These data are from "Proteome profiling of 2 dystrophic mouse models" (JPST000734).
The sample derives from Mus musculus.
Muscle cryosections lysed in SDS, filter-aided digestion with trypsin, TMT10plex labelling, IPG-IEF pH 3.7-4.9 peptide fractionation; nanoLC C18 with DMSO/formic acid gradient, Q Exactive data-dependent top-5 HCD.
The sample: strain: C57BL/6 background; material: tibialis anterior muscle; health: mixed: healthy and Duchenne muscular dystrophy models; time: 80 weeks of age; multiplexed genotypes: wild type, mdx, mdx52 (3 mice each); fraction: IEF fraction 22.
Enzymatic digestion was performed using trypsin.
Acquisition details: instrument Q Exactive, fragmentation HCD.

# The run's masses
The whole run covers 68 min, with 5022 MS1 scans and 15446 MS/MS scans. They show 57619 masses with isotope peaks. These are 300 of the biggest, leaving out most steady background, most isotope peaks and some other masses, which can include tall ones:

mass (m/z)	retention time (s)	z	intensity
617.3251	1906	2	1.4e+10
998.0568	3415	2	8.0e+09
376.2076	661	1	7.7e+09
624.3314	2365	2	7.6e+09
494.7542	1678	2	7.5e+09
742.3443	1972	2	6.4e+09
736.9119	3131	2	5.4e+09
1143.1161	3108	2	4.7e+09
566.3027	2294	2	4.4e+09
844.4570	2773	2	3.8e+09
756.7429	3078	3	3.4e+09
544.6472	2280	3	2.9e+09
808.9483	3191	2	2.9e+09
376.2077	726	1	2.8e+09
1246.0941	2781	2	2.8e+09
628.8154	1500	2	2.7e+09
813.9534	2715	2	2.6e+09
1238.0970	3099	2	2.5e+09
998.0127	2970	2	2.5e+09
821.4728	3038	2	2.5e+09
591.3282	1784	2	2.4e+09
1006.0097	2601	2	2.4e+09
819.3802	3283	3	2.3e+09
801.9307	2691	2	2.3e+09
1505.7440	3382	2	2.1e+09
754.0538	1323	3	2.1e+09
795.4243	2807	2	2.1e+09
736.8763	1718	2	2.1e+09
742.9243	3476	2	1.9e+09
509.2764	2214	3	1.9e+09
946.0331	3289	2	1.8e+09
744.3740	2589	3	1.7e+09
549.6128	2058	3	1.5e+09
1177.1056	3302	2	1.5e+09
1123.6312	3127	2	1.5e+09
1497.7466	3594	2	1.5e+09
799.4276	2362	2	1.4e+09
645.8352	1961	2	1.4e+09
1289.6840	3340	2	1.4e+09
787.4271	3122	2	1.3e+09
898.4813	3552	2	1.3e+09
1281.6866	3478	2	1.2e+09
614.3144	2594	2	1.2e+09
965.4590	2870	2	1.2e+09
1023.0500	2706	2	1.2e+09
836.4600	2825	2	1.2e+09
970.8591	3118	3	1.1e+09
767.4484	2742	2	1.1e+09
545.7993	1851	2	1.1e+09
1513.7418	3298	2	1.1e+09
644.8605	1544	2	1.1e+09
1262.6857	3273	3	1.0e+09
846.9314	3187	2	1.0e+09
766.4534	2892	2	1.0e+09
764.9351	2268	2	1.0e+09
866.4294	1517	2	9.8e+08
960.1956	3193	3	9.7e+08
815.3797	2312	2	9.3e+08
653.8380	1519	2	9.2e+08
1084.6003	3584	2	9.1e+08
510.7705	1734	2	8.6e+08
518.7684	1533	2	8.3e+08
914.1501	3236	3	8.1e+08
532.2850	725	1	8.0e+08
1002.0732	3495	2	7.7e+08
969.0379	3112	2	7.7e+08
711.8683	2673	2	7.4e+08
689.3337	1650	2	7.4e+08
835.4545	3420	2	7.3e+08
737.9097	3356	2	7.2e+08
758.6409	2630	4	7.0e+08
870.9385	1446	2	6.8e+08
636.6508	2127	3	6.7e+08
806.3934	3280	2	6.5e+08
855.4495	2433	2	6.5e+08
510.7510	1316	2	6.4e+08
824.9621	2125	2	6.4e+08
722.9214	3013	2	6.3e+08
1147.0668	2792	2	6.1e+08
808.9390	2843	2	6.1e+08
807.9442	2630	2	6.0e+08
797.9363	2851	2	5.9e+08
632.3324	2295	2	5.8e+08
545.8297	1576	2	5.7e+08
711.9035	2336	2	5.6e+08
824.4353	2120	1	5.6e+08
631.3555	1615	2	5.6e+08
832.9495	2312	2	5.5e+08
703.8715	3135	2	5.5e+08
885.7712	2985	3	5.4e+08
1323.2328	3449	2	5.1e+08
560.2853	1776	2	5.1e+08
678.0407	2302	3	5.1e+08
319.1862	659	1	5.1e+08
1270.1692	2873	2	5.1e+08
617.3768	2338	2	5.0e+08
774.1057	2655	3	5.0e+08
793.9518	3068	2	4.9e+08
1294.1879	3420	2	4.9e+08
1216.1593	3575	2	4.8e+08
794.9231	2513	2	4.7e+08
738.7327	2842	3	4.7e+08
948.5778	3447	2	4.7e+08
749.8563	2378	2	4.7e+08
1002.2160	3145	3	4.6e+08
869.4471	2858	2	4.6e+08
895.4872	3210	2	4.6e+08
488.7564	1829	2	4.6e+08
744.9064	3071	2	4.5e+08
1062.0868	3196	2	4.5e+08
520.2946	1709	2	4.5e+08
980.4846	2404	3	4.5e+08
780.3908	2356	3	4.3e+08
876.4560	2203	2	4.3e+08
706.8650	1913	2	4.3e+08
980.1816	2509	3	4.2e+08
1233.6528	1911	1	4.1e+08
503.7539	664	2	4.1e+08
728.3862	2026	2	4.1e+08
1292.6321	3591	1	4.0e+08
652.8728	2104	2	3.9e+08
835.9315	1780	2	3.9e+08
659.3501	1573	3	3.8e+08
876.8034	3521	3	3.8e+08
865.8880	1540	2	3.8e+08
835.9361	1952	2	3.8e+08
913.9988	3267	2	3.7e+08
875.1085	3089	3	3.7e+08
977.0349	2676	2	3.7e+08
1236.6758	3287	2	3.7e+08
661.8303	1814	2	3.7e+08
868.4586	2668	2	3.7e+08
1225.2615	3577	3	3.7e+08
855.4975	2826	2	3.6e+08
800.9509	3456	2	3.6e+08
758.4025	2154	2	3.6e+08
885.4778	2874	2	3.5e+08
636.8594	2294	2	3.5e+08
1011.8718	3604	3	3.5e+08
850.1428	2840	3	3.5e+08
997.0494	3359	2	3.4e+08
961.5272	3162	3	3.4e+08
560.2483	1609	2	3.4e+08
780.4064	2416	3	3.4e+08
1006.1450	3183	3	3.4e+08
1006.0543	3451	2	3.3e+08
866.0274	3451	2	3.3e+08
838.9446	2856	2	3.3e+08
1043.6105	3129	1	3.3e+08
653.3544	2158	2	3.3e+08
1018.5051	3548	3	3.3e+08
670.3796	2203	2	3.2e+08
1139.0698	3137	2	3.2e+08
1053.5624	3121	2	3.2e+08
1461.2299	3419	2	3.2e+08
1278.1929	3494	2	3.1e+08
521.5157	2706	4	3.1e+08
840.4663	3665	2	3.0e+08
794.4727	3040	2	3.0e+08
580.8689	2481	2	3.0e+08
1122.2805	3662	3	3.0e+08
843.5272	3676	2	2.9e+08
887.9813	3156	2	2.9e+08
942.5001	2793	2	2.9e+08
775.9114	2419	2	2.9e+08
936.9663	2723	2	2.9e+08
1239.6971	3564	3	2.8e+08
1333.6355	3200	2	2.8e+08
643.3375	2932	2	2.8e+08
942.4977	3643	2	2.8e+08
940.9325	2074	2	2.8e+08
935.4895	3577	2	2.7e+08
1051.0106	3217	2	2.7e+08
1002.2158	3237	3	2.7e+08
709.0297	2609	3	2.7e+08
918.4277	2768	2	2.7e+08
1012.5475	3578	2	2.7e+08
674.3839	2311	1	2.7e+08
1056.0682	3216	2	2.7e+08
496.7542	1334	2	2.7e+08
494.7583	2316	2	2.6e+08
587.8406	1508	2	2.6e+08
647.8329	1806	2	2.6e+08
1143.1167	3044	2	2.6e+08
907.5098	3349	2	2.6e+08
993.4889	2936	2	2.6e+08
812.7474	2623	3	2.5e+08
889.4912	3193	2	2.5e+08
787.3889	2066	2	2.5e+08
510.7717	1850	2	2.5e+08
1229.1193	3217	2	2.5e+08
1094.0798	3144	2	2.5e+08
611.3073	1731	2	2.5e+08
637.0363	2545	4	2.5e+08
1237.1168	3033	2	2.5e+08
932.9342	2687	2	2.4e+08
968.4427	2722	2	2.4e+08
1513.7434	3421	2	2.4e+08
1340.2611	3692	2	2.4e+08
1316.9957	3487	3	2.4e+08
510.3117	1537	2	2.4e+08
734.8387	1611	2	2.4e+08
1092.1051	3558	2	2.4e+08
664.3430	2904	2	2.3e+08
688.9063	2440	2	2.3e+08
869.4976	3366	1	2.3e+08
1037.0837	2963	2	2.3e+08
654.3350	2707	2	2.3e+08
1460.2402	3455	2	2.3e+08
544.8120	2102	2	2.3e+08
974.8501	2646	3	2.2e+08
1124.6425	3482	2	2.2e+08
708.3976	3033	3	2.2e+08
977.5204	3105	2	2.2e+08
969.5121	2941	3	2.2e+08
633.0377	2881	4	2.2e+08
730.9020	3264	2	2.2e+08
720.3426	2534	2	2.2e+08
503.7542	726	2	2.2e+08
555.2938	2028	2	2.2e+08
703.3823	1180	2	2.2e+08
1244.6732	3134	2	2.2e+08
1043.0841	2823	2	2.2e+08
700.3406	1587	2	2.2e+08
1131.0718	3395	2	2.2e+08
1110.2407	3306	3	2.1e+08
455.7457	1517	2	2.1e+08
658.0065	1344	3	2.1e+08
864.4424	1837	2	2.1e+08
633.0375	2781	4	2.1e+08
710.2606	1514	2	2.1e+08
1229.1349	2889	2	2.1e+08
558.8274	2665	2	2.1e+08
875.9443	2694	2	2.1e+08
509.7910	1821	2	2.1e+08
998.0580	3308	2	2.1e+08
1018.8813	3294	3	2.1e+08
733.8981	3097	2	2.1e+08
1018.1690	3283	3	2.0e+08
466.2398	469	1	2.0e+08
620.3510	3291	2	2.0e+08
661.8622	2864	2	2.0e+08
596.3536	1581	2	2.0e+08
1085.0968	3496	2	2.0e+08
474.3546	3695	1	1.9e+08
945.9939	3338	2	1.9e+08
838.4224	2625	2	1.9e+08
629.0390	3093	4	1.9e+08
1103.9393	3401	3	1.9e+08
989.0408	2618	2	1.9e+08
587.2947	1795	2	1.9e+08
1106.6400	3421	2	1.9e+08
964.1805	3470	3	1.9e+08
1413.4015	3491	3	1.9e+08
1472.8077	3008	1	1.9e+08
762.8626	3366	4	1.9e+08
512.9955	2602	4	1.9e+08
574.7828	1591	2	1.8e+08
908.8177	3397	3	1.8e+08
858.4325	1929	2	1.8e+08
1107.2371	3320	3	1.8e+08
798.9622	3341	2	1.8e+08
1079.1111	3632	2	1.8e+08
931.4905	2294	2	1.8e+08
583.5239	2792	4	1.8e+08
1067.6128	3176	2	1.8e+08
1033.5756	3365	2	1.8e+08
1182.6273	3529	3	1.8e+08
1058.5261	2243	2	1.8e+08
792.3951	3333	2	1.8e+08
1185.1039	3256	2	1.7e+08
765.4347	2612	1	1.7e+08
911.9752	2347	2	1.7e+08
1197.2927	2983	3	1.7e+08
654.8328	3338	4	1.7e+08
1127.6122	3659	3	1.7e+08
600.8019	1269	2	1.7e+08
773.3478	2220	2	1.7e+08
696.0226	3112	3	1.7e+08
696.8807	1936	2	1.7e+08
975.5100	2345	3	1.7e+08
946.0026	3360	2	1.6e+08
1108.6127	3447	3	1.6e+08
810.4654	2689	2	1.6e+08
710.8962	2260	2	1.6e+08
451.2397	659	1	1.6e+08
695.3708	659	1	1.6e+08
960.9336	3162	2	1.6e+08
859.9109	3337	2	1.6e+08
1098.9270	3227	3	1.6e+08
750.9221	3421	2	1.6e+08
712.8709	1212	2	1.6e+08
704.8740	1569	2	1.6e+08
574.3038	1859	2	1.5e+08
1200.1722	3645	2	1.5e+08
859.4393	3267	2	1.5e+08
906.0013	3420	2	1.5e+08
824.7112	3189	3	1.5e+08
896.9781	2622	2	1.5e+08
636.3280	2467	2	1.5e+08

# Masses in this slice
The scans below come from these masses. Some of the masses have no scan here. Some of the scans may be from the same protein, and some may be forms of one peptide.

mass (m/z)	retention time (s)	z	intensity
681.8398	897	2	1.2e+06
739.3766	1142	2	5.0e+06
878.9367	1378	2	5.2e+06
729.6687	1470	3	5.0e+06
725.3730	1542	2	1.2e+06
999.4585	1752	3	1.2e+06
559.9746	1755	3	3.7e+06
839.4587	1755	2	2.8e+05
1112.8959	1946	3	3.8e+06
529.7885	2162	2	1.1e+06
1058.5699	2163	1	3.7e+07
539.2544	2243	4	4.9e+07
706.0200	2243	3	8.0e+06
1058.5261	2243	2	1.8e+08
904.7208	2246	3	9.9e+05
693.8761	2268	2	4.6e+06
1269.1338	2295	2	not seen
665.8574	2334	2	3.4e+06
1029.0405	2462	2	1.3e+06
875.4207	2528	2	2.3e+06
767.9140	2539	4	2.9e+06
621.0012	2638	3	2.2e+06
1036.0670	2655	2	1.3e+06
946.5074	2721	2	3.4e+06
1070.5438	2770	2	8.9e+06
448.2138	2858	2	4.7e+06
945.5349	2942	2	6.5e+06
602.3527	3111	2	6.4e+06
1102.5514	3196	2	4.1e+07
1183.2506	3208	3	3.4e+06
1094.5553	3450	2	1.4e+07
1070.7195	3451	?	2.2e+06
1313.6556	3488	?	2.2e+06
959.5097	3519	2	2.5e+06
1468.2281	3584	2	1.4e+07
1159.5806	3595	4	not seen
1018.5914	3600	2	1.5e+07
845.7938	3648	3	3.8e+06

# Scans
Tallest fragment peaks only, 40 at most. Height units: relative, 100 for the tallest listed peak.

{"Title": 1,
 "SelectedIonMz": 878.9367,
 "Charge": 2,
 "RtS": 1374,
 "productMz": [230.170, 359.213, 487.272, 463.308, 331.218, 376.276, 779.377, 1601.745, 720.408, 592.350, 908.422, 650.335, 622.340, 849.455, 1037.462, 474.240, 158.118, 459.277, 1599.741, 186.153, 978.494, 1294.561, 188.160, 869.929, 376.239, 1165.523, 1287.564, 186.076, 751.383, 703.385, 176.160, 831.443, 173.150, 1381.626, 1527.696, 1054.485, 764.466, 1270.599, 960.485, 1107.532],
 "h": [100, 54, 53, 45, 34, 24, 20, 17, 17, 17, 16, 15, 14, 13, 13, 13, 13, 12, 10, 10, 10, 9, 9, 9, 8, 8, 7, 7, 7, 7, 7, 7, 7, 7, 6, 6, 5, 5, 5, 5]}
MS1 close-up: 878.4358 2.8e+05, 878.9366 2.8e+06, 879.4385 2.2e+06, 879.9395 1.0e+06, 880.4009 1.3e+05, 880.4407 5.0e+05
Annotated peaks:
376.276  y_1
463.308  y_2
592.350  y_3
720.408  y_4
849.455  y_5
978.494  y_6
1107.532  y_7
1270.599  y_8
359.213  b_1
487.272  b_2
650.335  b_3
779.377  b_4
908.422  b_5
1037.462  b_6
1165.523  b_7
1294.561  b_8
703.385  y_4-NH3
831.443  y_5-H2O
960.485  y_6-H2O
1381.626  y_9-NH3
331.218  a_1
459.277  a_2
622.340  a_3
751.383  a_4
869.929  precursor-H2O++
230.170  whole tag
First choice: [TMT6plex]-EQYEEEQESK[TMT6plex] (99%)
Source protein: Myosin-2 (Myh2, G3UW82)

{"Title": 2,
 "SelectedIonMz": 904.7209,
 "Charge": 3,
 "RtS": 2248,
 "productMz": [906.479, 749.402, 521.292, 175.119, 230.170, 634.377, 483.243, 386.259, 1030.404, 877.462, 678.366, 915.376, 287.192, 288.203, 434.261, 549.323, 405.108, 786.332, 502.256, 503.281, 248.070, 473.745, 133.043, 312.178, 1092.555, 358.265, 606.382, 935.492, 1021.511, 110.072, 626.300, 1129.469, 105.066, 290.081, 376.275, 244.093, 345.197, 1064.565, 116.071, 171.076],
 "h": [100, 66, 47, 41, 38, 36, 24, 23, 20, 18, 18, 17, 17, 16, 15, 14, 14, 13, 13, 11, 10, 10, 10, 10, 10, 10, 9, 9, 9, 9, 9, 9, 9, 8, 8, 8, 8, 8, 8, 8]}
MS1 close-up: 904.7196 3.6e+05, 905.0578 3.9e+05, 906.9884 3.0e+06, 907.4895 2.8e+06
Annotated peaks:
175.119  y_1
312.178  y_2
483.243  y_4
626.300  y_5
786.332  y_6
915.376  y_7
1030.404  y_8
1129.469  y_9
287.192  b_1
434.261  b_2
521.292  b_3
634.377  b_4
749.402  b_5
877.462  b_6
1021.511  b_8
1092.555  b_9
503.281  b_3-H2O
606.382  a_4
1064.565  a_9
244.093  int(DQ)
248.070  int(SC[Carbamidomethyl])
290.081  int(C[Carbamidomethyl]E)
405.108  int(C[Carbamidomethyl]ED)
110.072  imm(H)
133.043  imm(C(cam))
230.170  whole tag
First choice: [TMT6plex]-GFSLDQSGASC[Carbamidomethyl]EDVDEC[Carbamidomethyl]E[Methyl]GNHR (90%)
Source protein: Fibrillin-1 (Fbn1, Q61554)

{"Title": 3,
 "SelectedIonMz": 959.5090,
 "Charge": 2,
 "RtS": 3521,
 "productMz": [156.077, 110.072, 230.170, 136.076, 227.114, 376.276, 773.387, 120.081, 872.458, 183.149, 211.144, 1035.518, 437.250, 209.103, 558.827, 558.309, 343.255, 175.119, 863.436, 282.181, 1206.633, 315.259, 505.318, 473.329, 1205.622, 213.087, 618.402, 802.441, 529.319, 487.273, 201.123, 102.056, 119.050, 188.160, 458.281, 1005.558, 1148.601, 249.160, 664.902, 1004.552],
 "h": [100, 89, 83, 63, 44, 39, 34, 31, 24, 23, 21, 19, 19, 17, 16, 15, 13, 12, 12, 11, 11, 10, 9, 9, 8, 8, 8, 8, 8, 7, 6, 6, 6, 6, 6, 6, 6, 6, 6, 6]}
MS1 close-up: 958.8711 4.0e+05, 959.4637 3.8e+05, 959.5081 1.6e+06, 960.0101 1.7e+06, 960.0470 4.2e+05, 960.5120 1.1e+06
Annotated peaks:
156.077  y_1
227.114  y_2
437.250  y_4
343.255  b_1
529.319  b_3
773.387  b_5
872.458  b_6
1035.518  b_7
1148.601  b_8
1205.622  b_9
209.103  y_2-H2O
315.259  a_1
183.149  int(LP-CO)
211.144  int(LP)
282.181  int(PLA)
102.056  imm(E)
110.072  imm(H)
136.076  imm(Y)
230.170  whole tag
1206.633  b_9 isotope
First choice: [TMT6plex]-LGEEDVYIGYLPLAH (99%)
Source protein: Fatty acid CoA ligase Acsl3 (Acsl3, Q9CZW4)

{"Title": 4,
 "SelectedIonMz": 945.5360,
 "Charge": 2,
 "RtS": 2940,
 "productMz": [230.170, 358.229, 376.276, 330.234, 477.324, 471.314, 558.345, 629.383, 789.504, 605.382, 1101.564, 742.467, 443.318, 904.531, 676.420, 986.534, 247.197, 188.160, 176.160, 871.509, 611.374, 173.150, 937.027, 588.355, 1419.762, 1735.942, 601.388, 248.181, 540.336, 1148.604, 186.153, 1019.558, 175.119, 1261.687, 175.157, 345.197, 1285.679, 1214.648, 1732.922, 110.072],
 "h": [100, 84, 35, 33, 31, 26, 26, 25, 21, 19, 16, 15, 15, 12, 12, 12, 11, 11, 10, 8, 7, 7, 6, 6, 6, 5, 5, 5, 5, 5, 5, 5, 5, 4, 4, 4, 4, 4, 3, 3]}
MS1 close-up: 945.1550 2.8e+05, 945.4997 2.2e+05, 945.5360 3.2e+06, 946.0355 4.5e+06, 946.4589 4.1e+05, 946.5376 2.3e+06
Annotated peaks:
376.276  y_1
477.324  y_2
605.382  y_3
676.420  y_4
789.504  y_5
904.531  y_6
1019.558  y_7
1148.604  y_8
1261.687  y_9
1419.762  y_11
358.229  b_1
471.314  b_2
558.345  b_3
629.383  b_4
742.467  b_5
871.509  b_6
986.534  b_7
1101.564  b_8
1214.648  b_9
1285.679  b_10
588.355  y_3-NH3
540.336  b_3-H2O
611.374  b_4-H2O
330.234  a_1
443.318  a_2
601.388  a_4
937.027  precursor-NH3++
230.170  whole tag
First choice: [TMT6plex]-QISALEDDLAQTK[TMT6plex] (99%)
Source protein: Nuclear distribution protein nudE homolog 1 (Nde1, Q9CZA6)

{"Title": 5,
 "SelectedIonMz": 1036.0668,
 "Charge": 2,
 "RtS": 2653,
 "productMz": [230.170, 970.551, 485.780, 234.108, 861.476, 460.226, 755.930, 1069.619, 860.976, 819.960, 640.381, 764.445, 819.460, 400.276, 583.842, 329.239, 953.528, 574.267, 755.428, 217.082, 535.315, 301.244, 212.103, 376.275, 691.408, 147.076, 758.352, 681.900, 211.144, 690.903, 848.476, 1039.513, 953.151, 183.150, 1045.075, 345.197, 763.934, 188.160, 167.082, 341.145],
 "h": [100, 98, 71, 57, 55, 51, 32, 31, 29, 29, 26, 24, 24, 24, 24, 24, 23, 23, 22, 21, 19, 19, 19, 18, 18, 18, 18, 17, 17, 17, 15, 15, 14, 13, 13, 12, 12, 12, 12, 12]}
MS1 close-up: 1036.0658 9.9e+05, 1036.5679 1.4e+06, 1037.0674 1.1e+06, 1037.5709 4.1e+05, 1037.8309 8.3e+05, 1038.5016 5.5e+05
Annotated peaks:
147.076  y_1
234.108  y_2
329.239  b_1
400.276  b_2
970.551  b_7
1069.619  b_8
535.315  b_8++
583.842  b_9++
640.381  b_10++
690.903  b_11++
755.428  b_12++
819.460  b_13++
217.082  y_2-NH3
953.528  b_7-NH3
681.900  b_11-H2O++
860.976  b_14-H2O++
861.476  b_14-NH3++
301.244  a_1
183.150  int(PL-CO)
211.144  int(PL)
230.170  whole tag
691.408  b_11++ isotope
755.930  b_12++ isotope
819.960  b_13++ isotope
First choice: [TMT6plex]-VALRGEDVPLTEQTVSQ (99%)
Source protein: Coatomer subunit zeta-1 (Copz1, P61924)

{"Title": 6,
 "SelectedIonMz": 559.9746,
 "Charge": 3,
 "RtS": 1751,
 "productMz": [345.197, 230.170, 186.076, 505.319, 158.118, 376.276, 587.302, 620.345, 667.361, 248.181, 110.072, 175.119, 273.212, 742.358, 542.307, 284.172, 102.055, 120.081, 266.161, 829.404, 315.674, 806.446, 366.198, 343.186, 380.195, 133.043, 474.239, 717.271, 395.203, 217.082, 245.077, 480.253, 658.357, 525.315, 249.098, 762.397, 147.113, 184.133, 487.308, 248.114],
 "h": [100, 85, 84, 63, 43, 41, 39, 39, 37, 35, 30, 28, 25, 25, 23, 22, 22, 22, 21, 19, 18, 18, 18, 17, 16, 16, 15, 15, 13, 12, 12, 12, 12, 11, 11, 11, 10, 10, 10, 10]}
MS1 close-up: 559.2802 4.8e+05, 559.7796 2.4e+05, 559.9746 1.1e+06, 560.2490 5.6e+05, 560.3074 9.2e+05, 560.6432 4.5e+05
Annotated peaks:
376.276  y_1
505.319  y_2
620.345  y_3
806.446  y_5
667.361  y_9++
345.197  b_1
474.239  b_2
315.674  b_3++
380.195  b_4++
480.253  b_6++
587.302  b_8++
487.308  y_2-H2O
658.357  y_9-H2O++
742.358  b_4-NH3
217.082  int(DE-CO)
245.077  int(DE)
102.055  imm(E)
230.170  whole tag
First choice: [TMT6plex]-DEREISVDEK[TMT6plex] (99%)
Source protein: Myomesin-1 (Myom1, Q62234)

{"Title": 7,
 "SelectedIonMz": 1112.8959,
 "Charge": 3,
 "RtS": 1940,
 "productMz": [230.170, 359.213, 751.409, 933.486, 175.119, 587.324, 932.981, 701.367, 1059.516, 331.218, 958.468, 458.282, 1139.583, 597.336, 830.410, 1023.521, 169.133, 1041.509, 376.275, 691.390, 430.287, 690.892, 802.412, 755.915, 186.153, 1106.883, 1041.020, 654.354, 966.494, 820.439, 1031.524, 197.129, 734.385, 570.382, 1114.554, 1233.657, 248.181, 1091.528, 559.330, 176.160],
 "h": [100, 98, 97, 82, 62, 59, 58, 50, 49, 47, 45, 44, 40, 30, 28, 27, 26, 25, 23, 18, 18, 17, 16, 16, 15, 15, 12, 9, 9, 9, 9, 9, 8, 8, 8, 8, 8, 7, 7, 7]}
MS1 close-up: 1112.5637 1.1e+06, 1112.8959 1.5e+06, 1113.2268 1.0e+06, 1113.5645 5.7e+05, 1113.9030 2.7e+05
Annotated peaks:
175.119  y_1
597.336  y_5
654.354  y_6
751.409  y_7
966.494  y_9
1023.521  y_10
690.892  y_11++
932.981  y_15++
1041.020  y_17++
359.213  b_1
458.282  b_2
587.324  b_3
701.367  b_4
830.410  b_5
958.468  b_6
1059.516  b_7
734.385  y_7-NH3
1041.509  b_7-H2O
331.218  a_1
430.287  a_2
559.330  a_3
802.412  a_5
1031.524  a_7
1106.883  precursor-NH3+++
169.133  int(PV-CO)
197.129  int(PV)
230.170  whole tag
691.390  y_11++ isotope
933.486  y_15++ isotope
First choice: [TMT6plex]-EVENEQTPVSEPEEEK[TMT6plex]GSQPGPPVER picked at isotope +1 (99%)
Source protein: Band 4.1-like protein 2 (Epb41l2, O70318)

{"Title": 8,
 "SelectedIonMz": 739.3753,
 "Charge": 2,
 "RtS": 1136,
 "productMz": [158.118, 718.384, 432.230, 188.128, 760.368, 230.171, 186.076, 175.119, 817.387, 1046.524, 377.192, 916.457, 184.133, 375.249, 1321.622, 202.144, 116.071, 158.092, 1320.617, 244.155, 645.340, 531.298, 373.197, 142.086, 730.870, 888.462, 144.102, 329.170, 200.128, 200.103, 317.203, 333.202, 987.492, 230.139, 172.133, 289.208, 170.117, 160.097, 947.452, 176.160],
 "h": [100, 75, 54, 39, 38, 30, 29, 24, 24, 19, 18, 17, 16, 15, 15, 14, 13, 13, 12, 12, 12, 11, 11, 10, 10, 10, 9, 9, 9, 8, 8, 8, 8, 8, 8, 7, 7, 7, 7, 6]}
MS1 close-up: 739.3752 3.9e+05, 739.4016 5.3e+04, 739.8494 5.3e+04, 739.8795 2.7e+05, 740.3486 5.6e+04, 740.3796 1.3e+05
Annotated peaks:
175.119  y_1
718.384  y_7
947.452  y_9
1046.524  y_10
317.203  b_1
432.230  b_2
531.298  b_3
645.340  b_4
760.368  b_5
817.387  b_6
916.457  b_7
987.492  b_8
158.092  y_1-NH3
289.208  a_1
888.462  a_7
730.870  precursor-NH3++
200.103  int(AQ)
230.171  whole tag
First choice: [TMT6plex]-SN[Deamidated]VNDGVAQSTR (99%)
Source protein: Triosephosphate isomerase (Tpi1, P17751)

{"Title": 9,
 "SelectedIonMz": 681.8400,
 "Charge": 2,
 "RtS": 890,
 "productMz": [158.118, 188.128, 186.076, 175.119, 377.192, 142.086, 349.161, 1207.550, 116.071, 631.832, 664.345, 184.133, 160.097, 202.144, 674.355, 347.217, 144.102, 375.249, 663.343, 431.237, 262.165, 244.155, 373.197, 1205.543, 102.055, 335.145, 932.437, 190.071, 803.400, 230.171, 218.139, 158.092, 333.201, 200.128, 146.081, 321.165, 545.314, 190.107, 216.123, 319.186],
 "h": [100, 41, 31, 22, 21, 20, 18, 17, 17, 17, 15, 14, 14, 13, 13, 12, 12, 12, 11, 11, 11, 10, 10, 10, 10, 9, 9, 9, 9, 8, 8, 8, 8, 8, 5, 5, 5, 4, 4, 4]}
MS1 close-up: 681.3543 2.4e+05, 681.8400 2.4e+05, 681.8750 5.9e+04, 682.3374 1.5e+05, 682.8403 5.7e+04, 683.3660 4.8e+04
Annotated peaks:
175.119  y_1
431.237  y_3
545.314  b_2
674.355  b_3
803.400  b_4
932.437  b_5
158.092  y_1-NH3
102.055  imm(E)
230.171  whole tag
First choice: [TMT6plex]-SK[Succinyl]EEEQQR (40%)
Source protein: Myosin-2 (Myh2, G3UW82) (or a close relative), if the peptide is right

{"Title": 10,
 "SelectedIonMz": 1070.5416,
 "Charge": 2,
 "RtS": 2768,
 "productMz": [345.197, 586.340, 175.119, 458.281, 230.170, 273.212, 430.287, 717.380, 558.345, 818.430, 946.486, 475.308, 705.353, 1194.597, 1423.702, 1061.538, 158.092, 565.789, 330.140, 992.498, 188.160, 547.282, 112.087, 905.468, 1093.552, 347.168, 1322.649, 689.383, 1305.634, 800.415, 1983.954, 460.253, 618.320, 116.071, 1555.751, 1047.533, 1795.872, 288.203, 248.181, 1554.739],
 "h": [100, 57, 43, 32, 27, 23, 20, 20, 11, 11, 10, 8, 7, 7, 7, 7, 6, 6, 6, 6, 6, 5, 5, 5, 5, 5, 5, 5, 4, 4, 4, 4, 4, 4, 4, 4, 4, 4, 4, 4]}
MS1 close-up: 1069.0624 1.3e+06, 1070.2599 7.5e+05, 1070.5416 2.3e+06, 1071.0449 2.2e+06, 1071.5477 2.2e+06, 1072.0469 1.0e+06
Annotated peaks:
175.119  y_1
347.168  y_3
460.253  y_4
547.282  y_5
618.320  y_6
705.353  y_7
905.468  y_9
992.498  y_10
1093.552  y_11
1194.597  y_12
1423.702  y_14
1554.739  y_15
1795.872  y_17
345.197  b_1
458.281  b_2
586.340  b_3
717.380  b_4
818.430  b_5
946.486  b_6
1047.533  b_7
1322.649  b_10
158.092  y_1-NH3
330.140  y_3-NH3
800.415  b_5-H2O
430.287  a_2
558.345  a_3
689.383  a_4
1061.538  precursor-H2O++
112.087  imm(R-NH3)
230.170  whole tag
1555.751  y_15 isotope
First choice: [TMT6plex]-DIQMTQTTSSLSASLGDR (99%)
Source protein: Ig kappa chain V-V region MOPC 173 (P01643)

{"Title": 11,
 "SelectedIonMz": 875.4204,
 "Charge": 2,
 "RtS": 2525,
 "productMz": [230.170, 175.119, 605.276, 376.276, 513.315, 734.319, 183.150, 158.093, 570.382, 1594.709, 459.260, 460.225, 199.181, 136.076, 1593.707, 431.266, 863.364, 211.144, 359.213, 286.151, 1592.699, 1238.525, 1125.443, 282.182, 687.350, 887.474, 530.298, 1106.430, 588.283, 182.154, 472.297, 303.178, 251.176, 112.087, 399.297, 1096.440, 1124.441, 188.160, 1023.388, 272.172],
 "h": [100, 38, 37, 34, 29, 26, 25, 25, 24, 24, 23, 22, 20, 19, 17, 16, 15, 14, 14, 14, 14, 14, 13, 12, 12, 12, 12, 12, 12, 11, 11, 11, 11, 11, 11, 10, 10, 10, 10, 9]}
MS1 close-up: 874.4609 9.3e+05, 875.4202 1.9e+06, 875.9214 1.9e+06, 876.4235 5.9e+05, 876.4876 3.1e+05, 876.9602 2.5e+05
Annotated peaks:
175.119  y_1
303.178  y_3
513.315  y_5
887.474  y_8
605.276  b_3
734.319  b_4
863.364  b_5
1023.388  b_6
1124.441  b_7
158.093  y_1-NH3
286.151  y_3-NH3
1106.430  b_7-H2O
1096.440  a_7
282.182  int(PIA)
112.087  imm(R-NH3)
136.076  imm(Y)
230.170  whole tag
1125.443  b_7 isotope
First choice: [TMT6plex]-YD[Dehydrated]DEEC[Carbamidomethyl]TLPIAGR (45%); [TMT6plex]-YDD[Dehydrated]EEC[Carbamidomethyl]TLPIAGR (45%)
These differ only in where the modification sits.
Source protein: Fibrillin-1 (Fbn1, Q61554)

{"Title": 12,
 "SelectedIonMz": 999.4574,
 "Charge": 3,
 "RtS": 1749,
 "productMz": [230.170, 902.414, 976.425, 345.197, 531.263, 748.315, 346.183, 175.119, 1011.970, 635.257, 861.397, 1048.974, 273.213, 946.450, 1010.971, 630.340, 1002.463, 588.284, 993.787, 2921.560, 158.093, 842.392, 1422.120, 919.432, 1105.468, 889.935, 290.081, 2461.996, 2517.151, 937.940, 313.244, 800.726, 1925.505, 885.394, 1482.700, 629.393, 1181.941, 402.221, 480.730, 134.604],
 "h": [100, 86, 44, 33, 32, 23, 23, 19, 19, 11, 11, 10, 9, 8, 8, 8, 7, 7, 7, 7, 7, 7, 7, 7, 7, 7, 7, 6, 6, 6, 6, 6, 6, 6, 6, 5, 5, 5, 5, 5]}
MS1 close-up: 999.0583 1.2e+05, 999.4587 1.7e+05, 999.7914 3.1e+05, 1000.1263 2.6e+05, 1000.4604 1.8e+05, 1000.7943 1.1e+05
Annotated peaks:
175.119  y_1
346.183  y_3
635.257  y_5
902.414  y_8
630.340  y_9++
946.450  y_14++
1010.971  y_15++
345.197  b_1
402.221  b_2
531.263  b_3
588.284  b_4
748.315  b_5
861.397  b_6
976.425  b_7
1105.468  b_8
158.093  y_1-NH3
885.394  y_8-NH3
937.940  y_14-NH3++
1002.463  y_15-NH3++
993.787  precursor-NH3+++
290.081  int(EC[Carbamidomethyl])
230.170  whole tag
First choice: [TMT6plex]-DGEGC[Carbamidomethyl]IDENEC[Carbamidomethyl]QTK[TMT6plex]PGIC[Carbamidomethyl]ENGR (99%)
Source protein: Fibrillin-1 (Fbn1, Q61554)

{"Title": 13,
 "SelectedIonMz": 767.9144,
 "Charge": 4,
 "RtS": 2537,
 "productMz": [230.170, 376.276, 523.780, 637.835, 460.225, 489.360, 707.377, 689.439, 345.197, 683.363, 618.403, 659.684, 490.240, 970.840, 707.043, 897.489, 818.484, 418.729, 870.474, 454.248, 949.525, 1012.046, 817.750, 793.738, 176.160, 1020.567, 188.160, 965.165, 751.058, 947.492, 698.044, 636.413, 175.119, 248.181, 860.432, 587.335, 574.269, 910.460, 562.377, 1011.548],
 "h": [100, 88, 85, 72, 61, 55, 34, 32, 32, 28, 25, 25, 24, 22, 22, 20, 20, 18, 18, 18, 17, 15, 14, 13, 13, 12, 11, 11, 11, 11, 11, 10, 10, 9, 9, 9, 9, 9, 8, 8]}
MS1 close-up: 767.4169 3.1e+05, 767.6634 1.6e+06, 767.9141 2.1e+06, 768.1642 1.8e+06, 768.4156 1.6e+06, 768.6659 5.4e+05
Annotated peaks:
376.276  y_1
489.360  y_2
618.403  y_3
689.439  y_4
818.484  y_5
949.525  y_6
1020.567  y_7
897.489  y_12++
1011.548  y_14++
345.197  b_1
460.225  b_2
574.269  b_3
523.780  b_5++
637.835  b_7++
659.684  b_11+++
683.363  b_12+++
707.043  b_13+++
793.738  b_15+++
860.432  b_17+++
587.335  int(DNK[TMT6plex])
230.170  whole tag
707.377  b_13+++ isotope
1012.046  y_14++ isotope
First choice: [TMT6plex]-DDNK[TMT6plex]DIDSEK[TMT6plex]EAAMEAEIK[TMT6plex] picked at isotope +1 (90%)

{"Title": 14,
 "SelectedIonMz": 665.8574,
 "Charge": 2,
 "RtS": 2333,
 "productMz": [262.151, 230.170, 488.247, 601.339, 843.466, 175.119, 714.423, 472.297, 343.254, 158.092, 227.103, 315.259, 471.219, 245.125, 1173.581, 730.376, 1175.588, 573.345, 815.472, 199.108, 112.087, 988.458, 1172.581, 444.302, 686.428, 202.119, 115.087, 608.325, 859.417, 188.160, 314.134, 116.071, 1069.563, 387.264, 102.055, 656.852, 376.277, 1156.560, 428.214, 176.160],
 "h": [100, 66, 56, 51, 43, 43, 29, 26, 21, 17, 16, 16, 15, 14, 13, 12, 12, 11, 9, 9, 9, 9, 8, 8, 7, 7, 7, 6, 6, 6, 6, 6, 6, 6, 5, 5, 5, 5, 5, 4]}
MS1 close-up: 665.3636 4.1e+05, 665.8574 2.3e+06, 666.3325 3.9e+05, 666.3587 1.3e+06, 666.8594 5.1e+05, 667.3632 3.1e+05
Annotated peaks:
175.119  y_1
262.151  y_2
488.247  y_4
730.376  y_6
859.417  y_7
988.458  y_8
343.254  b_1
472.297  b_2
601.339  b_3
714.423  b_4
843.466  b_5
1069.563  b_7
158.092  y_1-NH3
245.125  y_2-NH3
471.219  y_4-NH3
315.259  a_1
444.302  a_2
573.345  a_3
686.428  a_4
815.472  a_5
656.852  precursor-H2O++
199.108  int(EP-CO)
227.103  int(EP)
314.134  int(PES)
102.055  imm(E)
112.087  imm(R-NH3)
230.170  whole tag
First choice: [TMT6plex]-LEELEPESR (99%)
Source protein: Large ribosomal subunit protein mL54 (Mrpl54, Q9CPW3)

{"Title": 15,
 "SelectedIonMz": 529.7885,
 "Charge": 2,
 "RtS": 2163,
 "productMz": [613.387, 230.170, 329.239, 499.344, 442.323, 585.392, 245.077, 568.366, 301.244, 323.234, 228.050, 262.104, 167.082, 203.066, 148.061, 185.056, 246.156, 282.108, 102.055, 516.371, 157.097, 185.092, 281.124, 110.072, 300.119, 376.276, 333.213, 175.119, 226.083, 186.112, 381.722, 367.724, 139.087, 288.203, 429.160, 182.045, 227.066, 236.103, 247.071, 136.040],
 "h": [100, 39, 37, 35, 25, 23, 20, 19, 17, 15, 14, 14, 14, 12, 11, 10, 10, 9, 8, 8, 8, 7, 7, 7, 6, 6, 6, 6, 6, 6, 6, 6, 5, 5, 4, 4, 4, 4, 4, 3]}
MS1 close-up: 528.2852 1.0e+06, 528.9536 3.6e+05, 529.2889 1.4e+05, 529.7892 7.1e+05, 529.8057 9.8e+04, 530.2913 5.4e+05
Annotated peaks:
148.061  y_1
262.104  y_2
329.239  b_1
442.323  b_2
499.344  b_3
613.387  b_4
245.077  y_2-NH3
429.160  y_4-NH3
301.244  a_1
585.392  a_4
157.097  int(PS-CO)
167.082  int(PS-H2O)
185.092  int(PS)
102.055  imm(E)
230.170  whole tag
First choice: [TMT6plex]-VLGNPSNE (99%)
Source protein: Myosin light chain 1/3, skeletal muscle isoform (Myl1, P05977)

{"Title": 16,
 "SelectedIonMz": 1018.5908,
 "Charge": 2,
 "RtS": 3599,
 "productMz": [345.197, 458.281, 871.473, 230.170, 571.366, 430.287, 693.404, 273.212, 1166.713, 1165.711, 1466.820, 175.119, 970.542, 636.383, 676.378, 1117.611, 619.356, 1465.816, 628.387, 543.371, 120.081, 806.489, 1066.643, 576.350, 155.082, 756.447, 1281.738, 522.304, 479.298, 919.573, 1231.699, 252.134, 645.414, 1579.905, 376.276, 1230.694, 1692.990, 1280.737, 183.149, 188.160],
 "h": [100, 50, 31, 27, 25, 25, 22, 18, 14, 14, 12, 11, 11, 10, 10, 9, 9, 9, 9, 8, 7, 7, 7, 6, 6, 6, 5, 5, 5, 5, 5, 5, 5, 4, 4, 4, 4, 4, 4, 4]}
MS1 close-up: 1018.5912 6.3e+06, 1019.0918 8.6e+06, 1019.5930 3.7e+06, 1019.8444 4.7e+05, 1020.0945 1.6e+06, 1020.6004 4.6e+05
Annotated peaks:
175.119  y_1
636.383  y_6
693.404  y_7
806.489  y_8
919.573  y_9
1066.643  y_10
1165.711  y_11
1280.737  y_12
1465.816  y_14
345.197  b_1
458.281  b_2
571.366  b_3
628.387  b_4
756.447  b_5
871.473  b_6
970.542  b_7
1117.611  b_8
1230.694  b_9
522.304  y_5-NH3
619.356  y_6-NH3
676.378  y_7-NH3
430.287  a_2
543.371  a_3
155.082  int(GP)
252.134  int(GPP)
120.081  imm(F)
230.170  whole tag
1166.713  y_11 isotope
1231.699  b_9 isotope
1281.738  y_12 isotope
1466.820  y_14 isotope
First choice: [TMT6plex]-DLLGQDVFLIGPPGPLR (99%)
Source protein: von Willebrand factor A domain-containing protein 8 (Vwa8, Q8CC88)

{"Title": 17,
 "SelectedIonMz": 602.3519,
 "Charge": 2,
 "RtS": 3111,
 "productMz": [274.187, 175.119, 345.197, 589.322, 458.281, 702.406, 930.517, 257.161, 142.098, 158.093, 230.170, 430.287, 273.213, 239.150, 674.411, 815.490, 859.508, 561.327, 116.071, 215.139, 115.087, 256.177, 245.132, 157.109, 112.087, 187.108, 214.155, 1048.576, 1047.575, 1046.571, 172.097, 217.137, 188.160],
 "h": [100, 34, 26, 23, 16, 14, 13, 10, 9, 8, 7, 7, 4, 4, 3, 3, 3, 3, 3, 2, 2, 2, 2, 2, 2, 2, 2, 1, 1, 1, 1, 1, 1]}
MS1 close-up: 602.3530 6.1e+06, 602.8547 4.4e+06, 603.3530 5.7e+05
Annotated peaks:
175.119  y_1
274.187  y_2
859.508  y_7
345.197  b_1
458.281  b_2
589.322  b_3
702.406  b_4
815.490  b_5
930.517  b_6
157.109  y_1-H2O
158.093  y_1-NH3
256.177  y_2-H2O
257.161  y_2-NH3
430.287  a_2
561.327  a_3
674.411  a_4
217.137  int(IM-CO)
245.132  int(IM)
112.087  imm(R-NH3)
230.170  whole tag
First choice: [TMT6plex]-DIMLIDVR (99%)
Source protein: Thiosulfate sulfurtransferase/rhodanese-like domain-containing protein 3 (Tstd3, Q9D0B5)

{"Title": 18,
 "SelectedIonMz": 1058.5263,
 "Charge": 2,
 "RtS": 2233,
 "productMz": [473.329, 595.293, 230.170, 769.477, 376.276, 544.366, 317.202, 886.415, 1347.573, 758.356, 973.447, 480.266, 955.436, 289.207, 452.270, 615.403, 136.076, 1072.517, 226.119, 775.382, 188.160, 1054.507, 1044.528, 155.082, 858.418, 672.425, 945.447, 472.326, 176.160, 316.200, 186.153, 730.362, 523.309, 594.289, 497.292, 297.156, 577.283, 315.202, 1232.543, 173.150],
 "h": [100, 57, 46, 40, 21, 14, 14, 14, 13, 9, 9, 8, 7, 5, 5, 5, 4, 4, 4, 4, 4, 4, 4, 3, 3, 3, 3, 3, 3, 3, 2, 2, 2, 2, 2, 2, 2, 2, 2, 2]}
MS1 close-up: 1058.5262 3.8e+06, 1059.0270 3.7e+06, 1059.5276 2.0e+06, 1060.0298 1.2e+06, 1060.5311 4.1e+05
Annotated peaks:
376.276  y_1
473.329  y_2
544.366  y_3
615.403  y_4
672.425  y_5
769.477  y_6
1044.528  y_8
317.202  b_1
480.266  b_2
595.293  b_3
758.356  b_4
886.415  b_5
973.447  b_6
1072.517  b_7
1232.543  b_8
1347.573  b_9
577.283  b_3-H2O
955.436  b_6-H2O
1054.507  b_7-H2O
289.207  a_1
452.270  a_2
730.362  a_4
858.418  a_5
945.447  a_6
155.082  int(PG)
226.119  int(PGA)
297.156  int(PGAA)
136.076  imm(Y)
230.170  whole tag
First choice: [TMT6plex]-SYDYQSVC[Carbamidomethyl]DPGAAPK[TMT6plex] (99%)
Source protein: Voltage-dependent calcium channel subunit alpha-2/delta-1 (Cacna2d1, O08532)

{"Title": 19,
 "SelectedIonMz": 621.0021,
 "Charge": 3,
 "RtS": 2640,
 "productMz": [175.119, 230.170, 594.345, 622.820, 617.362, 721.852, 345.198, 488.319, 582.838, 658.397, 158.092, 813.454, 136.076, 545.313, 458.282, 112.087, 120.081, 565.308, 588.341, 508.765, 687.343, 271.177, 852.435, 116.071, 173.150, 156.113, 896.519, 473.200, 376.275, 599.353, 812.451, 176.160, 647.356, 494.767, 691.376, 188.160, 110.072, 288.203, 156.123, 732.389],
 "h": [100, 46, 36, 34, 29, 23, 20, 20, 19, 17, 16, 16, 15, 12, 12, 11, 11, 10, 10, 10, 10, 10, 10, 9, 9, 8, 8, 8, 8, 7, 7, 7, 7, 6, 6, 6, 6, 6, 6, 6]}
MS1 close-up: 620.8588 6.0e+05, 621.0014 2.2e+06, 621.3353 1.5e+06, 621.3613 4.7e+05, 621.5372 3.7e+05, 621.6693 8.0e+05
Annotated peaks:
175.119  y_1
288.203  y_2
488.319  y_4
617.362  y_5
732.389  y_6
473.200  b_1
508.765  b_4++
565.308  b_5++
622.820  b_6++
687.343  b_7++
158.092  y_1-NH3
271.177  y_2-NH3
599.353  y_5-H2O
812.451  b_2-H2O
721.852  b_8-H2O++
588.341  precursor-H3PO4+++
112.087  imm(R-NH3)
136.076  imm(Y)
230.170  whole tag
First choice: [TMT6plex]-Y[Phospho]K[TMT6plex]GELDESLLR (99%)
Source protein: Myomesin-1 (Myom1, Q62234)

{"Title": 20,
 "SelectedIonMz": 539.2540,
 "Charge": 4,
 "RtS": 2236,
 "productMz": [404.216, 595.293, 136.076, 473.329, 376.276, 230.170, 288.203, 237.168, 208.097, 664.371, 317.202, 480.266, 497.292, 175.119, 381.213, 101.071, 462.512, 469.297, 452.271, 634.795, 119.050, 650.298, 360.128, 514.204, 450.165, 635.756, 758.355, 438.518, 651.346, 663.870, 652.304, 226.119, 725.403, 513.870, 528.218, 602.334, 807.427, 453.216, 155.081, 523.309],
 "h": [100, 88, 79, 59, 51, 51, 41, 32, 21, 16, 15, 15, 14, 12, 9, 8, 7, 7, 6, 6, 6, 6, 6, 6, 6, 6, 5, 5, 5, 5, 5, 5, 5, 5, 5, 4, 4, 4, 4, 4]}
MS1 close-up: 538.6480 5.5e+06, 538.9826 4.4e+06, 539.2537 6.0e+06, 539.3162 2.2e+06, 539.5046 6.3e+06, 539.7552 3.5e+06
Annotated peaks: no assignments
First choice: no reliable match

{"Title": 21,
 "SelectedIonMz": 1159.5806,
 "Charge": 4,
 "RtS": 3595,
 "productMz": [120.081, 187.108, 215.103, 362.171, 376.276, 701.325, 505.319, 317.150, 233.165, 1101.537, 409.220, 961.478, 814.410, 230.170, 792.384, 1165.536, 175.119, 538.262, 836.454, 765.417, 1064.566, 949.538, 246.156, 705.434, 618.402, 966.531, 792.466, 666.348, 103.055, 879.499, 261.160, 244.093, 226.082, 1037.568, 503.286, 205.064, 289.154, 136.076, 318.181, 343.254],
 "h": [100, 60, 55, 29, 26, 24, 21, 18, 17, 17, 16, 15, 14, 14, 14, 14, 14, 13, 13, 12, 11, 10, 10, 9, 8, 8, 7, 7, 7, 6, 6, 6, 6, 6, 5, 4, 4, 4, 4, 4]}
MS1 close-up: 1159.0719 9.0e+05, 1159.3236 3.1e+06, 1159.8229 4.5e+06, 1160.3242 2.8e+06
Annotated peaks: no assignments
First choice: no peptide assigned

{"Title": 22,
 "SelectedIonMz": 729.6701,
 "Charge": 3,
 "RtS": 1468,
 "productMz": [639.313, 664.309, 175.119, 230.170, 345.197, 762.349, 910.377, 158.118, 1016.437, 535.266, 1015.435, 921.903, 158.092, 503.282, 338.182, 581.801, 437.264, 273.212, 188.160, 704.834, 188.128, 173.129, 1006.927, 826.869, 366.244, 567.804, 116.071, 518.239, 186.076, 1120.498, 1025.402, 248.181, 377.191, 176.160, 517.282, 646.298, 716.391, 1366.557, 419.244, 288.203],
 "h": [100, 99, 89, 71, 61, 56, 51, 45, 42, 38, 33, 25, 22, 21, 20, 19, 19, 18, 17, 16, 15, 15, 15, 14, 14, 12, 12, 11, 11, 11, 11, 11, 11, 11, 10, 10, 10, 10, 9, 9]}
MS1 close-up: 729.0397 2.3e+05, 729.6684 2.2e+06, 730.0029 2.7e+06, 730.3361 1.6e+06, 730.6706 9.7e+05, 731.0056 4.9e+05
Annotated peaks:
175.119  y_1
288.203  y_2
535.266  y_4
664.309  y_5
910.377  y_7
1025.402  y_8
921.903  y_13++
345.197  b_1
437.264  b_4++
517.282  b_5++
581.801  b_6++
639.313  b_7++
704.834  b_8++
762.349  b_9++
826.869  b_10++
158.092  y_1-NH3
518.239  y_4-NH3
646.298  y_5-H2O
230.170  whole tag
First choice: [TMT6plex]-DGK[TMT6plex]NC[Carbamidomethyl]EDMDEC[Carbamidomethyl]SIR (99%)
Source protein: Fibrillin-1 (Fbn1, Q61554)

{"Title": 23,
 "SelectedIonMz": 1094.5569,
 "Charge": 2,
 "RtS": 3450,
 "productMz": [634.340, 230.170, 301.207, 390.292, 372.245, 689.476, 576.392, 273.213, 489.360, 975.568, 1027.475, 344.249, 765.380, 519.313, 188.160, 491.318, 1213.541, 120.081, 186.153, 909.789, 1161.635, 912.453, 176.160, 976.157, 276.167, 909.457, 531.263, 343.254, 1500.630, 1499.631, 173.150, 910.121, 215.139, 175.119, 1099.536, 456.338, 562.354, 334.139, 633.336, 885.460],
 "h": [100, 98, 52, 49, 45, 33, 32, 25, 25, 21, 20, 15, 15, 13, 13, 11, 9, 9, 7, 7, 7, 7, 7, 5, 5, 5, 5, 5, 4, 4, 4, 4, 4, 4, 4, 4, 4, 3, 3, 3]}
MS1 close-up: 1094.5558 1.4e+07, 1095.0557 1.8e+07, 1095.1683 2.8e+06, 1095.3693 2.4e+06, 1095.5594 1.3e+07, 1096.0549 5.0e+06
Annotated peaks: no assignments
First choice: no confident match

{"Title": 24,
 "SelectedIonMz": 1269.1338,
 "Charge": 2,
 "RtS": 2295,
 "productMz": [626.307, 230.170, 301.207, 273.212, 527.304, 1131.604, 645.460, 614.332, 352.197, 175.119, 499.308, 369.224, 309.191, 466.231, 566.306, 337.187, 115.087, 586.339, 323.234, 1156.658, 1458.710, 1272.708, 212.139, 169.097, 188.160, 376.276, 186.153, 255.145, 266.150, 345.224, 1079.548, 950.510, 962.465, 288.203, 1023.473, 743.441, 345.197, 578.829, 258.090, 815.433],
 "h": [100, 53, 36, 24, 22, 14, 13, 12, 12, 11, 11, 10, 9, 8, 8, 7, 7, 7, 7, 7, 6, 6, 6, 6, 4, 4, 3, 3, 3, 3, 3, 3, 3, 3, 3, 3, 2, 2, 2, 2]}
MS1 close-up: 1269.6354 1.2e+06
Annotated peaks:
175.119  y_1
369.224  y_3
626.307  y_5
1023.473  y_10
1458.710  y_15
962.465  y_20++
301.207  b_1
527.304  b_3
614.332  b_4
950.510  b_8
1079.548  b_9
255.145  y_2-NH3
352.197  y_3-NH3
273.212  a_1
499.308  a_3
586.339  a_4
169.097  int(PA)
258.090  int(PC[Carbamidomethyl])
266.150  int(PPA)
337.187  int(PPAA)
466.231  int(PPAAE)
230.170  whole tag
First choice: [TMT6plex]-APESPPAAEPAPAVGPAGDPC[Carbamidomethyl]PPR (90%)
Source protein: Polymerase (RNA) II (DNA directed) polypeptide M (Polr2m, A0A3B2WBC6)

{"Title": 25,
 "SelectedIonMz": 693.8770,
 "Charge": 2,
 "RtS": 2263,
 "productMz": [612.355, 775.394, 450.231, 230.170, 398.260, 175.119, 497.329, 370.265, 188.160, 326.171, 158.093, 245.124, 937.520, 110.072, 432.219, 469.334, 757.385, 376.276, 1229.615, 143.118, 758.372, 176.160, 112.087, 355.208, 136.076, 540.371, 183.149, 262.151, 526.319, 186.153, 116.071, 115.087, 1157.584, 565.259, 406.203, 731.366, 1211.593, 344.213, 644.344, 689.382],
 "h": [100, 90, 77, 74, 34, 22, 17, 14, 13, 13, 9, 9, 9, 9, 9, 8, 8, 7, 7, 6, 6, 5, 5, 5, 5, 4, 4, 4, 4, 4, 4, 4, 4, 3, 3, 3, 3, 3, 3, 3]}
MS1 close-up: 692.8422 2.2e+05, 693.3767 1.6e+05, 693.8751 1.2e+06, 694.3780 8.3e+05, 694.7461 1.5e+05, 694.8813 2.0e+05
Annotated peaks:
175.119  y_1
262.151  y_2
450.231  y_4
565.259  y_5
775.394  y_7
398.260  b_2
497.329  b_3
612.355  b_4
937.520  b_7
158.093  y_1-NH3
245.124  y_2-NH3
432.219  y_4-H2O
757.385  y_7-H2O
758.372  y_7-NH3
370.265  a_2
469.334  a_3
326.171  int(DPL)
112.087  imm(R-NH3)
230.170  whole tag
First choice: [TMT6plex]-PAVDPLDSTSR (99%)
Source protein: ATP synthase F(1) complex catalytic subunit beta, mitochondrial (Atp5f1b, P56480)

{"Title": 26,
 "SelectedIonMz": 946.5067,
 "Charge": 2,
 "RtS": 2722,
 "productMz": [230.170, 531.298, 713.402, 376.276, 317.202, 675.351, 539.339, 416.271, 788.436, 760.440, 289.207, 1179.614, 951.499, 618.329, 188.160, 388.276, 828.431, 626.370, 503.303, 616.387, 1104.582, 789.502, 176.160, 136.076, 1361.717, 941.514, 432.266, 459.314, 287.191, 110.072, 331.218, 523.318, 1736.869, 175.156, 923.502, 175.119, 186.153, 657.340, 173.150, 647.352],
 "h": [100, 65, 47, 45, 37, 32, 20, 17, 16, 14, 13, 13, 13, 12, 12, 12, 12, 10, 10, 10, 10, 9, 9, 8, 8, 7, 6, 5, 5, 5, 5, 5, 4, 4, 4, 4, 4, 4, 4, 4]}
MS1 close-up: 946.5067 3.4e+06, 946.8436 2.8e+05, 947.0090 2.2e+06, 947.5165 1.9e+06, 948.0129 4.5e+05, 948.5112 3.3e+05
Annotated peaks:
376.276  y_1
539.339  y_2
626.370  y_3
713.402  y_4
828.431  y_5
941.514  y_6
1104.582  y_7
1361.717  y_10
317.202  b_1
416.271  b_2
531.298  b_3
618.329  b_4
675.351  b_5
788.436  b_6
951.499  b_7
1179.614  b_9
923.502  y_6-H2O
657.340  b_5-H2O
289.207  a_1
388.276  a_2
503.303  a_3
647.352  a_5
760.440  a_6
136.076  imm(Y)
230.170  whole tag
First choice: [TMT6plex]-SVDSGIYLDSSYK[TMT6plex] (99%)
Source protein: Caspase-3 (Casp3, P70677)

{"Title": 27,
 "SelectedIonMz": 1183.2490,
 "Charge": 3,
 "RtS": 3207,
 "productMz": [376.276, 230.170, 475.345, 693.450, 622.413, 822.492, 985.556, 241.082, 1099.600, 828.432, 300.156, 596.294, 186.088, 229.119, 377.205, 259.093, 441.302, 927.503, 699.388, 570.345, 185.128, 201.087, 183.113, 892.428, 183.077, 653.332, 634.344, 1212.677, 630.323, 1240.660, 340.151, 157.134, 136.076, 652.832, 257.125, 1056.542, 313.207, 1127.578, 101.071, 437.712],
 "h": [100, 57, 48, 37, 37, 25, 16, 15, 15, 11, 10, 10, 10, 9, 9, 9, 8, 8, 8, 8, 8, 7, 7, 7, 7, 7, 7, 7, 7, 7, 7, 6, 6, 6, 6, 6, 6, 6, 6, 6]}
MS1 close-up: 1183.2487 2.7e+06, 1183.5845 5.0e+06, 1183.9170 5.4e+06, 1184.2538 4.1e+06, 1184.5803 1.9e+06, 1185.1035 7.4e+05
Annotated peaks:
376.276  y_1
475.345  y_2
622.413  y_3
693.450  y_4
822.492  y_5
985.556  y_6
1099.600  y_7
1212.677  y_8
634.344  b_3
892.428  b_5
596.294  b_8++
652.832  b_9++
441.302  b_2-CH4SO
570.345  b_3-CH4SO
699.388  b_4-CH4SO
437.712  b_5-H2O++
927.503  b_6-CH4SO
1056.542  b_7-CH4SO
1127.578  b_8-CH4SO
1240.660  b_9-CH4SO
828.432  b_13-H2O++
157.134  int(AL-CO)
183.077  int(EA-H2O)
185.128  int(AL)
186.088  int(GQ)
201.087  int(EA)
229.119  int(EV)
241.082  int(EE-H2O)
257.125  int(AGQ)
259.093  int(EE)
300.156  int(VEA)
101.071  imm(Q)
136.076  imm(Y)
230.170  whole tag
653.332  b_9++ isotope
First choice: M[Oxidation]K[TMT6plex]EEEVEALLAGQEDSNGC[Carbamidomethyl]INYEAFVK[TMT6plex] (90%)
Source protein: Myosin light chain 1/3, skeletal muscle isoform (Myl1, P05977)

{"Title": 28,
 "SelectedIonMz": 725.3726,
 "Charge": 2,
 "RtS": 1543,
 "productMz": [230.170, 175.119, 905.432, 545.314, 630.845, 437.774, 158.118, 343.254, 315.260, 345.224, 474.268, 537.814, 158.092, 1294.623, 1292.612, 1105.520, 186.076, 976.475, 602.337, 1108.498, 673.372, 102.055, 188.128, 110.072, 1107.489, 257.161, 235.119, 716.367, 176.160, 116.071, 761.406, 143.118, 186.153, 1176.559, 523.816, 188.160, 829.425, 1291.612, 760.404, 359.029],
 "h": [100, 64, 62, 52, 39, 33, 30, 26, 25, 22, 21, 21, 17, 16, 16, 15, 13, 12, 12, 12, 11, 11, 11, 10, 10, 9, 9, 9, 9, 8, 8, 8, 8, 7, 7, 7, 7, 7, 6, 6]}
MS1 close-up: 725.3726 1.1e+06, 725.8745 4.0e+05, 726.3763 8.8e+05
Annotated peaks:
175.119  y_1
345.224  y_3
474.268  y_4
905.432  y_9
1107.489  y_11
343.254  b_1
545.314  b_3
602.337  b_4
673.372  b_5
760.404  b_6
976.475  b_8
1105.520  b_9
1176.559  b_10
158.092  y_1-NH3
257.161  y_2-NH3
829.425  b_7-H2O
315.260  a_1
716.367  precursor-H2O++
102.055  imm(E)
230.170  whole tag
1108.498  y_11 isotope
First choice: [TMT6plex]-LSDGASSEEAVR (99%)
Source protein: Superkiller complex protein 3 (Skic3, F8VPK0)

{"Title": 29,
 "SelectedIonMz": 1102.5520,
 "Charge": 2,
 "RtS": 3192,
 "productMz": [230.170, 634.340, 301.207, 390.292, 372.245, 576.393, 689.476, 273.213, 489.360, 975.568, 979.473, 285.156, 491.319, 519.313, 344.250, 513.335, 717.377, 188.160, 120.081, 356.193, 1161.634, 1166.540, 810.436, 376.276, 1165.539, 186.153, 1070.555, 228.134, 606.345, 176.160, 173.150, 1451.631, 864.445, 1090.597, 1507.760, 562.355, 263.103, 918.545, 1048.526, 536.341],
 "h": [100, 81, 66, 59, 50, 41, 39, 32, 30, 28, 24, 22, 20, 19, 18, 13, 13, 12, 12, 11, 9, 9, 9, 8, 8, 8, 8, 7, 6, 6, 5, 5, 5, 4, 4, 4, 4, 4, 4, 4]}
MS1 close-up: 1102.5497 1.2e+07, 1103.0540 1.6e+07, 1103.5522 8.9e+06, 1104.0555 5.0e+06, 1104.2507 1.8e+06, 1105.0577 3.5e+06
Annotated peaks: no assignments
First choice: unidentified

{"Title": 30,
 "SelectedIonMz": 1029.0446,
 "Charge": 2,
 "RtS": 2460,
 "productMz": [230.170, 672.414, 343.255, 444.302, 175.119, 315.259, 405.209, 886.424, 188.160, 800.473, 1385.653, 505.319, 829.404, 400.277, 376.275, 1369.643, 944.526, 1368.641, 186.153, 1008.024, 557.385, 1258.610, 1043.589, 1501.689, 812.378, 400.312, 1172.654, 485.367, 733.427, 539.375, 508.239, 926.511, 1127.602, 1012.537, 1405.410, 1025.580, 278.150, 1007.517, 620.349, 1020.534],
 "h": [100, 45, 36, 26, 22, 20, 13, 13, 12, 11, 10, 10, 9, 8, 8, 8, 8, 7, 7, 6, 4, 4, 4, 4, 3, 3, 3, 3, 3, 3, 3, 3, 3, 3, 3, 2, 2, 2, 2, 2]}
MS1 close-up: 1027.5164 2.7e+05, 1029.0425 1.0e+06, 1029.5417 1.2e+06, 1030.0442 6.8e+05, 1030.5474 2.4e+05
Annotated peaks:
175.119  y_1
405.209  y_3
829.404  y_7
886.424  y_8
1385.653  y_13
343.255  b_1
444.302  b_2
557.385  b_3
672.414  b_4
800.473  b_5
944.526  b_7
1043.589  b_8
812.378  y_7-NH3
1368.641  y_13-NH3
539.375  b_3-H2O
926.511  b_7-H2O
1025.580  b_8-H2O
315.259  a_1
1020.534  precursor-NH3++
230.170  whole tag
1369.643  y_13-NH3 isotope
First choice: [TMT6plex]-LTLDQGSVQGPPTETER (99%)
Source protein: Gamma-tubulin complex component 2 (Tubgcp2, Q921G8)

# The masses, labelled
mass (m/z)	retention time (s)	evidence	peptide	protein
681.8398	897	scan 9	[TMT6plex]-SK[Succinyl]EEEQQR (only a guess)	Myh2 (or a close relative), if the peptide is right
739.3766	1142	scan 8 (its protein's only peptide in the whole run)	[TMT6plex]-SN[Deamidated]VNDGVAQSTR	Tpi1 (rests on one peptide)
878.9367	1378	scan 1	[TMT6plex]-EQYEEEQESK[TMT6plex]	Myh2
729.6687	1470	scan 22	[TMT6plex]-DGK[TMT6plex]NC[Carbamidomethyl]EDMDEC[Carbamidomethyl]SIR	Fbn1
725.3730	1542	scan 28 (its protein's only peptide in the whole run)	[TMT6plex]-LSDGASSEEAVR	Skic3 (rests on one peptide)
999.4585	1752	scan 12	[TMT6plex]-DGEGC[Carbamidomethyl]IDENEC[Carbamidomethyl]QTK[TMT6plex]PGIC[Carbamidomethyl]ENGR	Fbn1
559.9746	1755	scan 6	[TMT6plex]-DEREISVDEK[TMT6plex]	Myom1
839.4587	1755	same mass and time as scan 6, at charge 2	[TMT6plex]-DEREISVDEK[TMT6plex]	Myom1
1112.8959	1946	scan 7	[TMT6plex]-EVENEQTPVSEPEEEK[TMT6plex]GSQPGPPVER picked at isotope +1	Epb41l2
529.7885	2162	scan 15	[TMT6plex]-VLGNPSNE	Myl1
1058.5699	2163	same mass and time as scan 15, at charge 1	[TMT6plex]-VLGNPSNE	Myl1
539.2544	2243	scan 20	unassigned	-
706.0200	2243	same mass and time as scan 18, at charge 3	[TMT6plex]-SYDYQSVC[Carbamidomethyl]DPGAAPK[TMT6plex]	Cacna2d1
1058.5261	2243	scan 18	[TMT6plex]-SYDYQSVC[Carbamidomethyl]DPGAAPK[TMT6plex]	Cacna2d1
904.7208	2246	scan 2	[TMT6plex]-GFSLDQSGASC[Carbamidomethyl]EDVDEC[Carbamidomethyl]E[Methyl]GNHR	Fbn1
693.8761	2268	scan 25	[TMT6plex]-PAVDPLDSTSR	Atp5f1b
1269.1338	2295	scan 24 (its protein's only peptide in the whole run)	[TMT6plex]-APESPPAAEPAPAVGPAGDPC[Carbamidomethyl]PPR	Polr2m (rests on one peptide)
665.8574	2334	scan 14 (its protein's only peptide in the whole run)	[TMT6plex]-LEELEPESR	Mrpl54 (rests on one peptide)
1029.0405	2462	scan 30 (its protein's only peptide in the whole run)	[TMT6plex]-LTLDQGSVQGPPTETER	Tubgcp2 (rests on one peptide)
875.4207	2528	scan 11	[TMT6plex]-YD[Dehydrated]DEEC[Carbamidomethyl]TLPIAGR (site uncertain)	Fbn1
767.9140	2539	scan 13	[TMT6plex]-DDNK[TMT6plex]DIDSEK[TMT6plex]EAAMEAEIK[TMT6plex] picked at isotope +1	-
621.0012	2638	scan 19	[TMT6plex]-Y[Phospho]K[TMT6plex]GELDESLLR	Myom1
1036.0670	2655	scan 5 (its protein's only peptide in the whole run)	[TMT6plex]-VALRGEDVPLTEQTVSQ	Copz1 (rests on one peptide)
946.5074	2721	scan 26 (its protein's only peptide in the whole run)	[TMT6plex]-SVDSGIYLDSSYK[TMT6plex]	Casp3 (rests on one peptide)
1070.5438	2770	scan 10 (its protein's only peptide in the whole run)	[TMT6plex]-DIQMTQTTSSLSASLGDR	Ig kappa chain V-V region MOPC 173 (P01643) (rests on one peptide)
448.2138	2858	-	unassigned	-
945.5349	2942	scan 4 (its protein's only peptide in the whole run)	[TMT6plex]-QISALEDDLAQTK[TMT6plex]	Nde1 (rests on one peptide)
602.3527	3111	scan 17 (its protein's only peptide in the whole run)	[TMT6plex]-DIMLIDVR	Tstd3 (rests on one peptide)
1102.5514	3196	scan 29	unassigned	-
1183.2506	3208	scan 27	M[Oxidation]K[TMT6plex]EEEVEALLAGQEDSNGC[Carbamidomethyl]INYEAFVK[TMT6plex]	Myl1
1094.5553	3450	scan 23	unassigned	-
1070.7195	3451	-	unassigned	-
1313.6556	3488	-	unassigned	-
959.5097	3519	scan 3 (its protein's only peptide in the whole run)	[TMT6plex]-LGEEDVYIGYLPLAH	Acsl3 (rests on one peptide)
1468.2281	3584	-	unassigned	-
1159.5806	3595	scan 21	unassigned	-
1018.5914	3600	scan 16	[TMT6plex]-DLLGQDVFLIGPPGPLR	Vwa8
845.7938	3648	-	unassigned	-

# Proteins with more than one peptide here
- Scans 2, 11, 12 and 22: 4 peptides of Fibrillin-1 (Fbn1, Q61554). These scans cover residues 568-581, 964-976, 2287-2308 and 2557-2578 of its 2873 residues.
- Scans 6 and 19: 2 peptides of Myomesin-1 (Myom1, Q62234). These scans cover residues 353-363 and 1376-1385 of its 1667 residues.
- Scans 15 and 27: 2 peptides of Myosin light chain 1/3, skeletal muscle isoform (Myl1, P05977). These scans cover residues 88-95 and 157-183 of its 188 residues.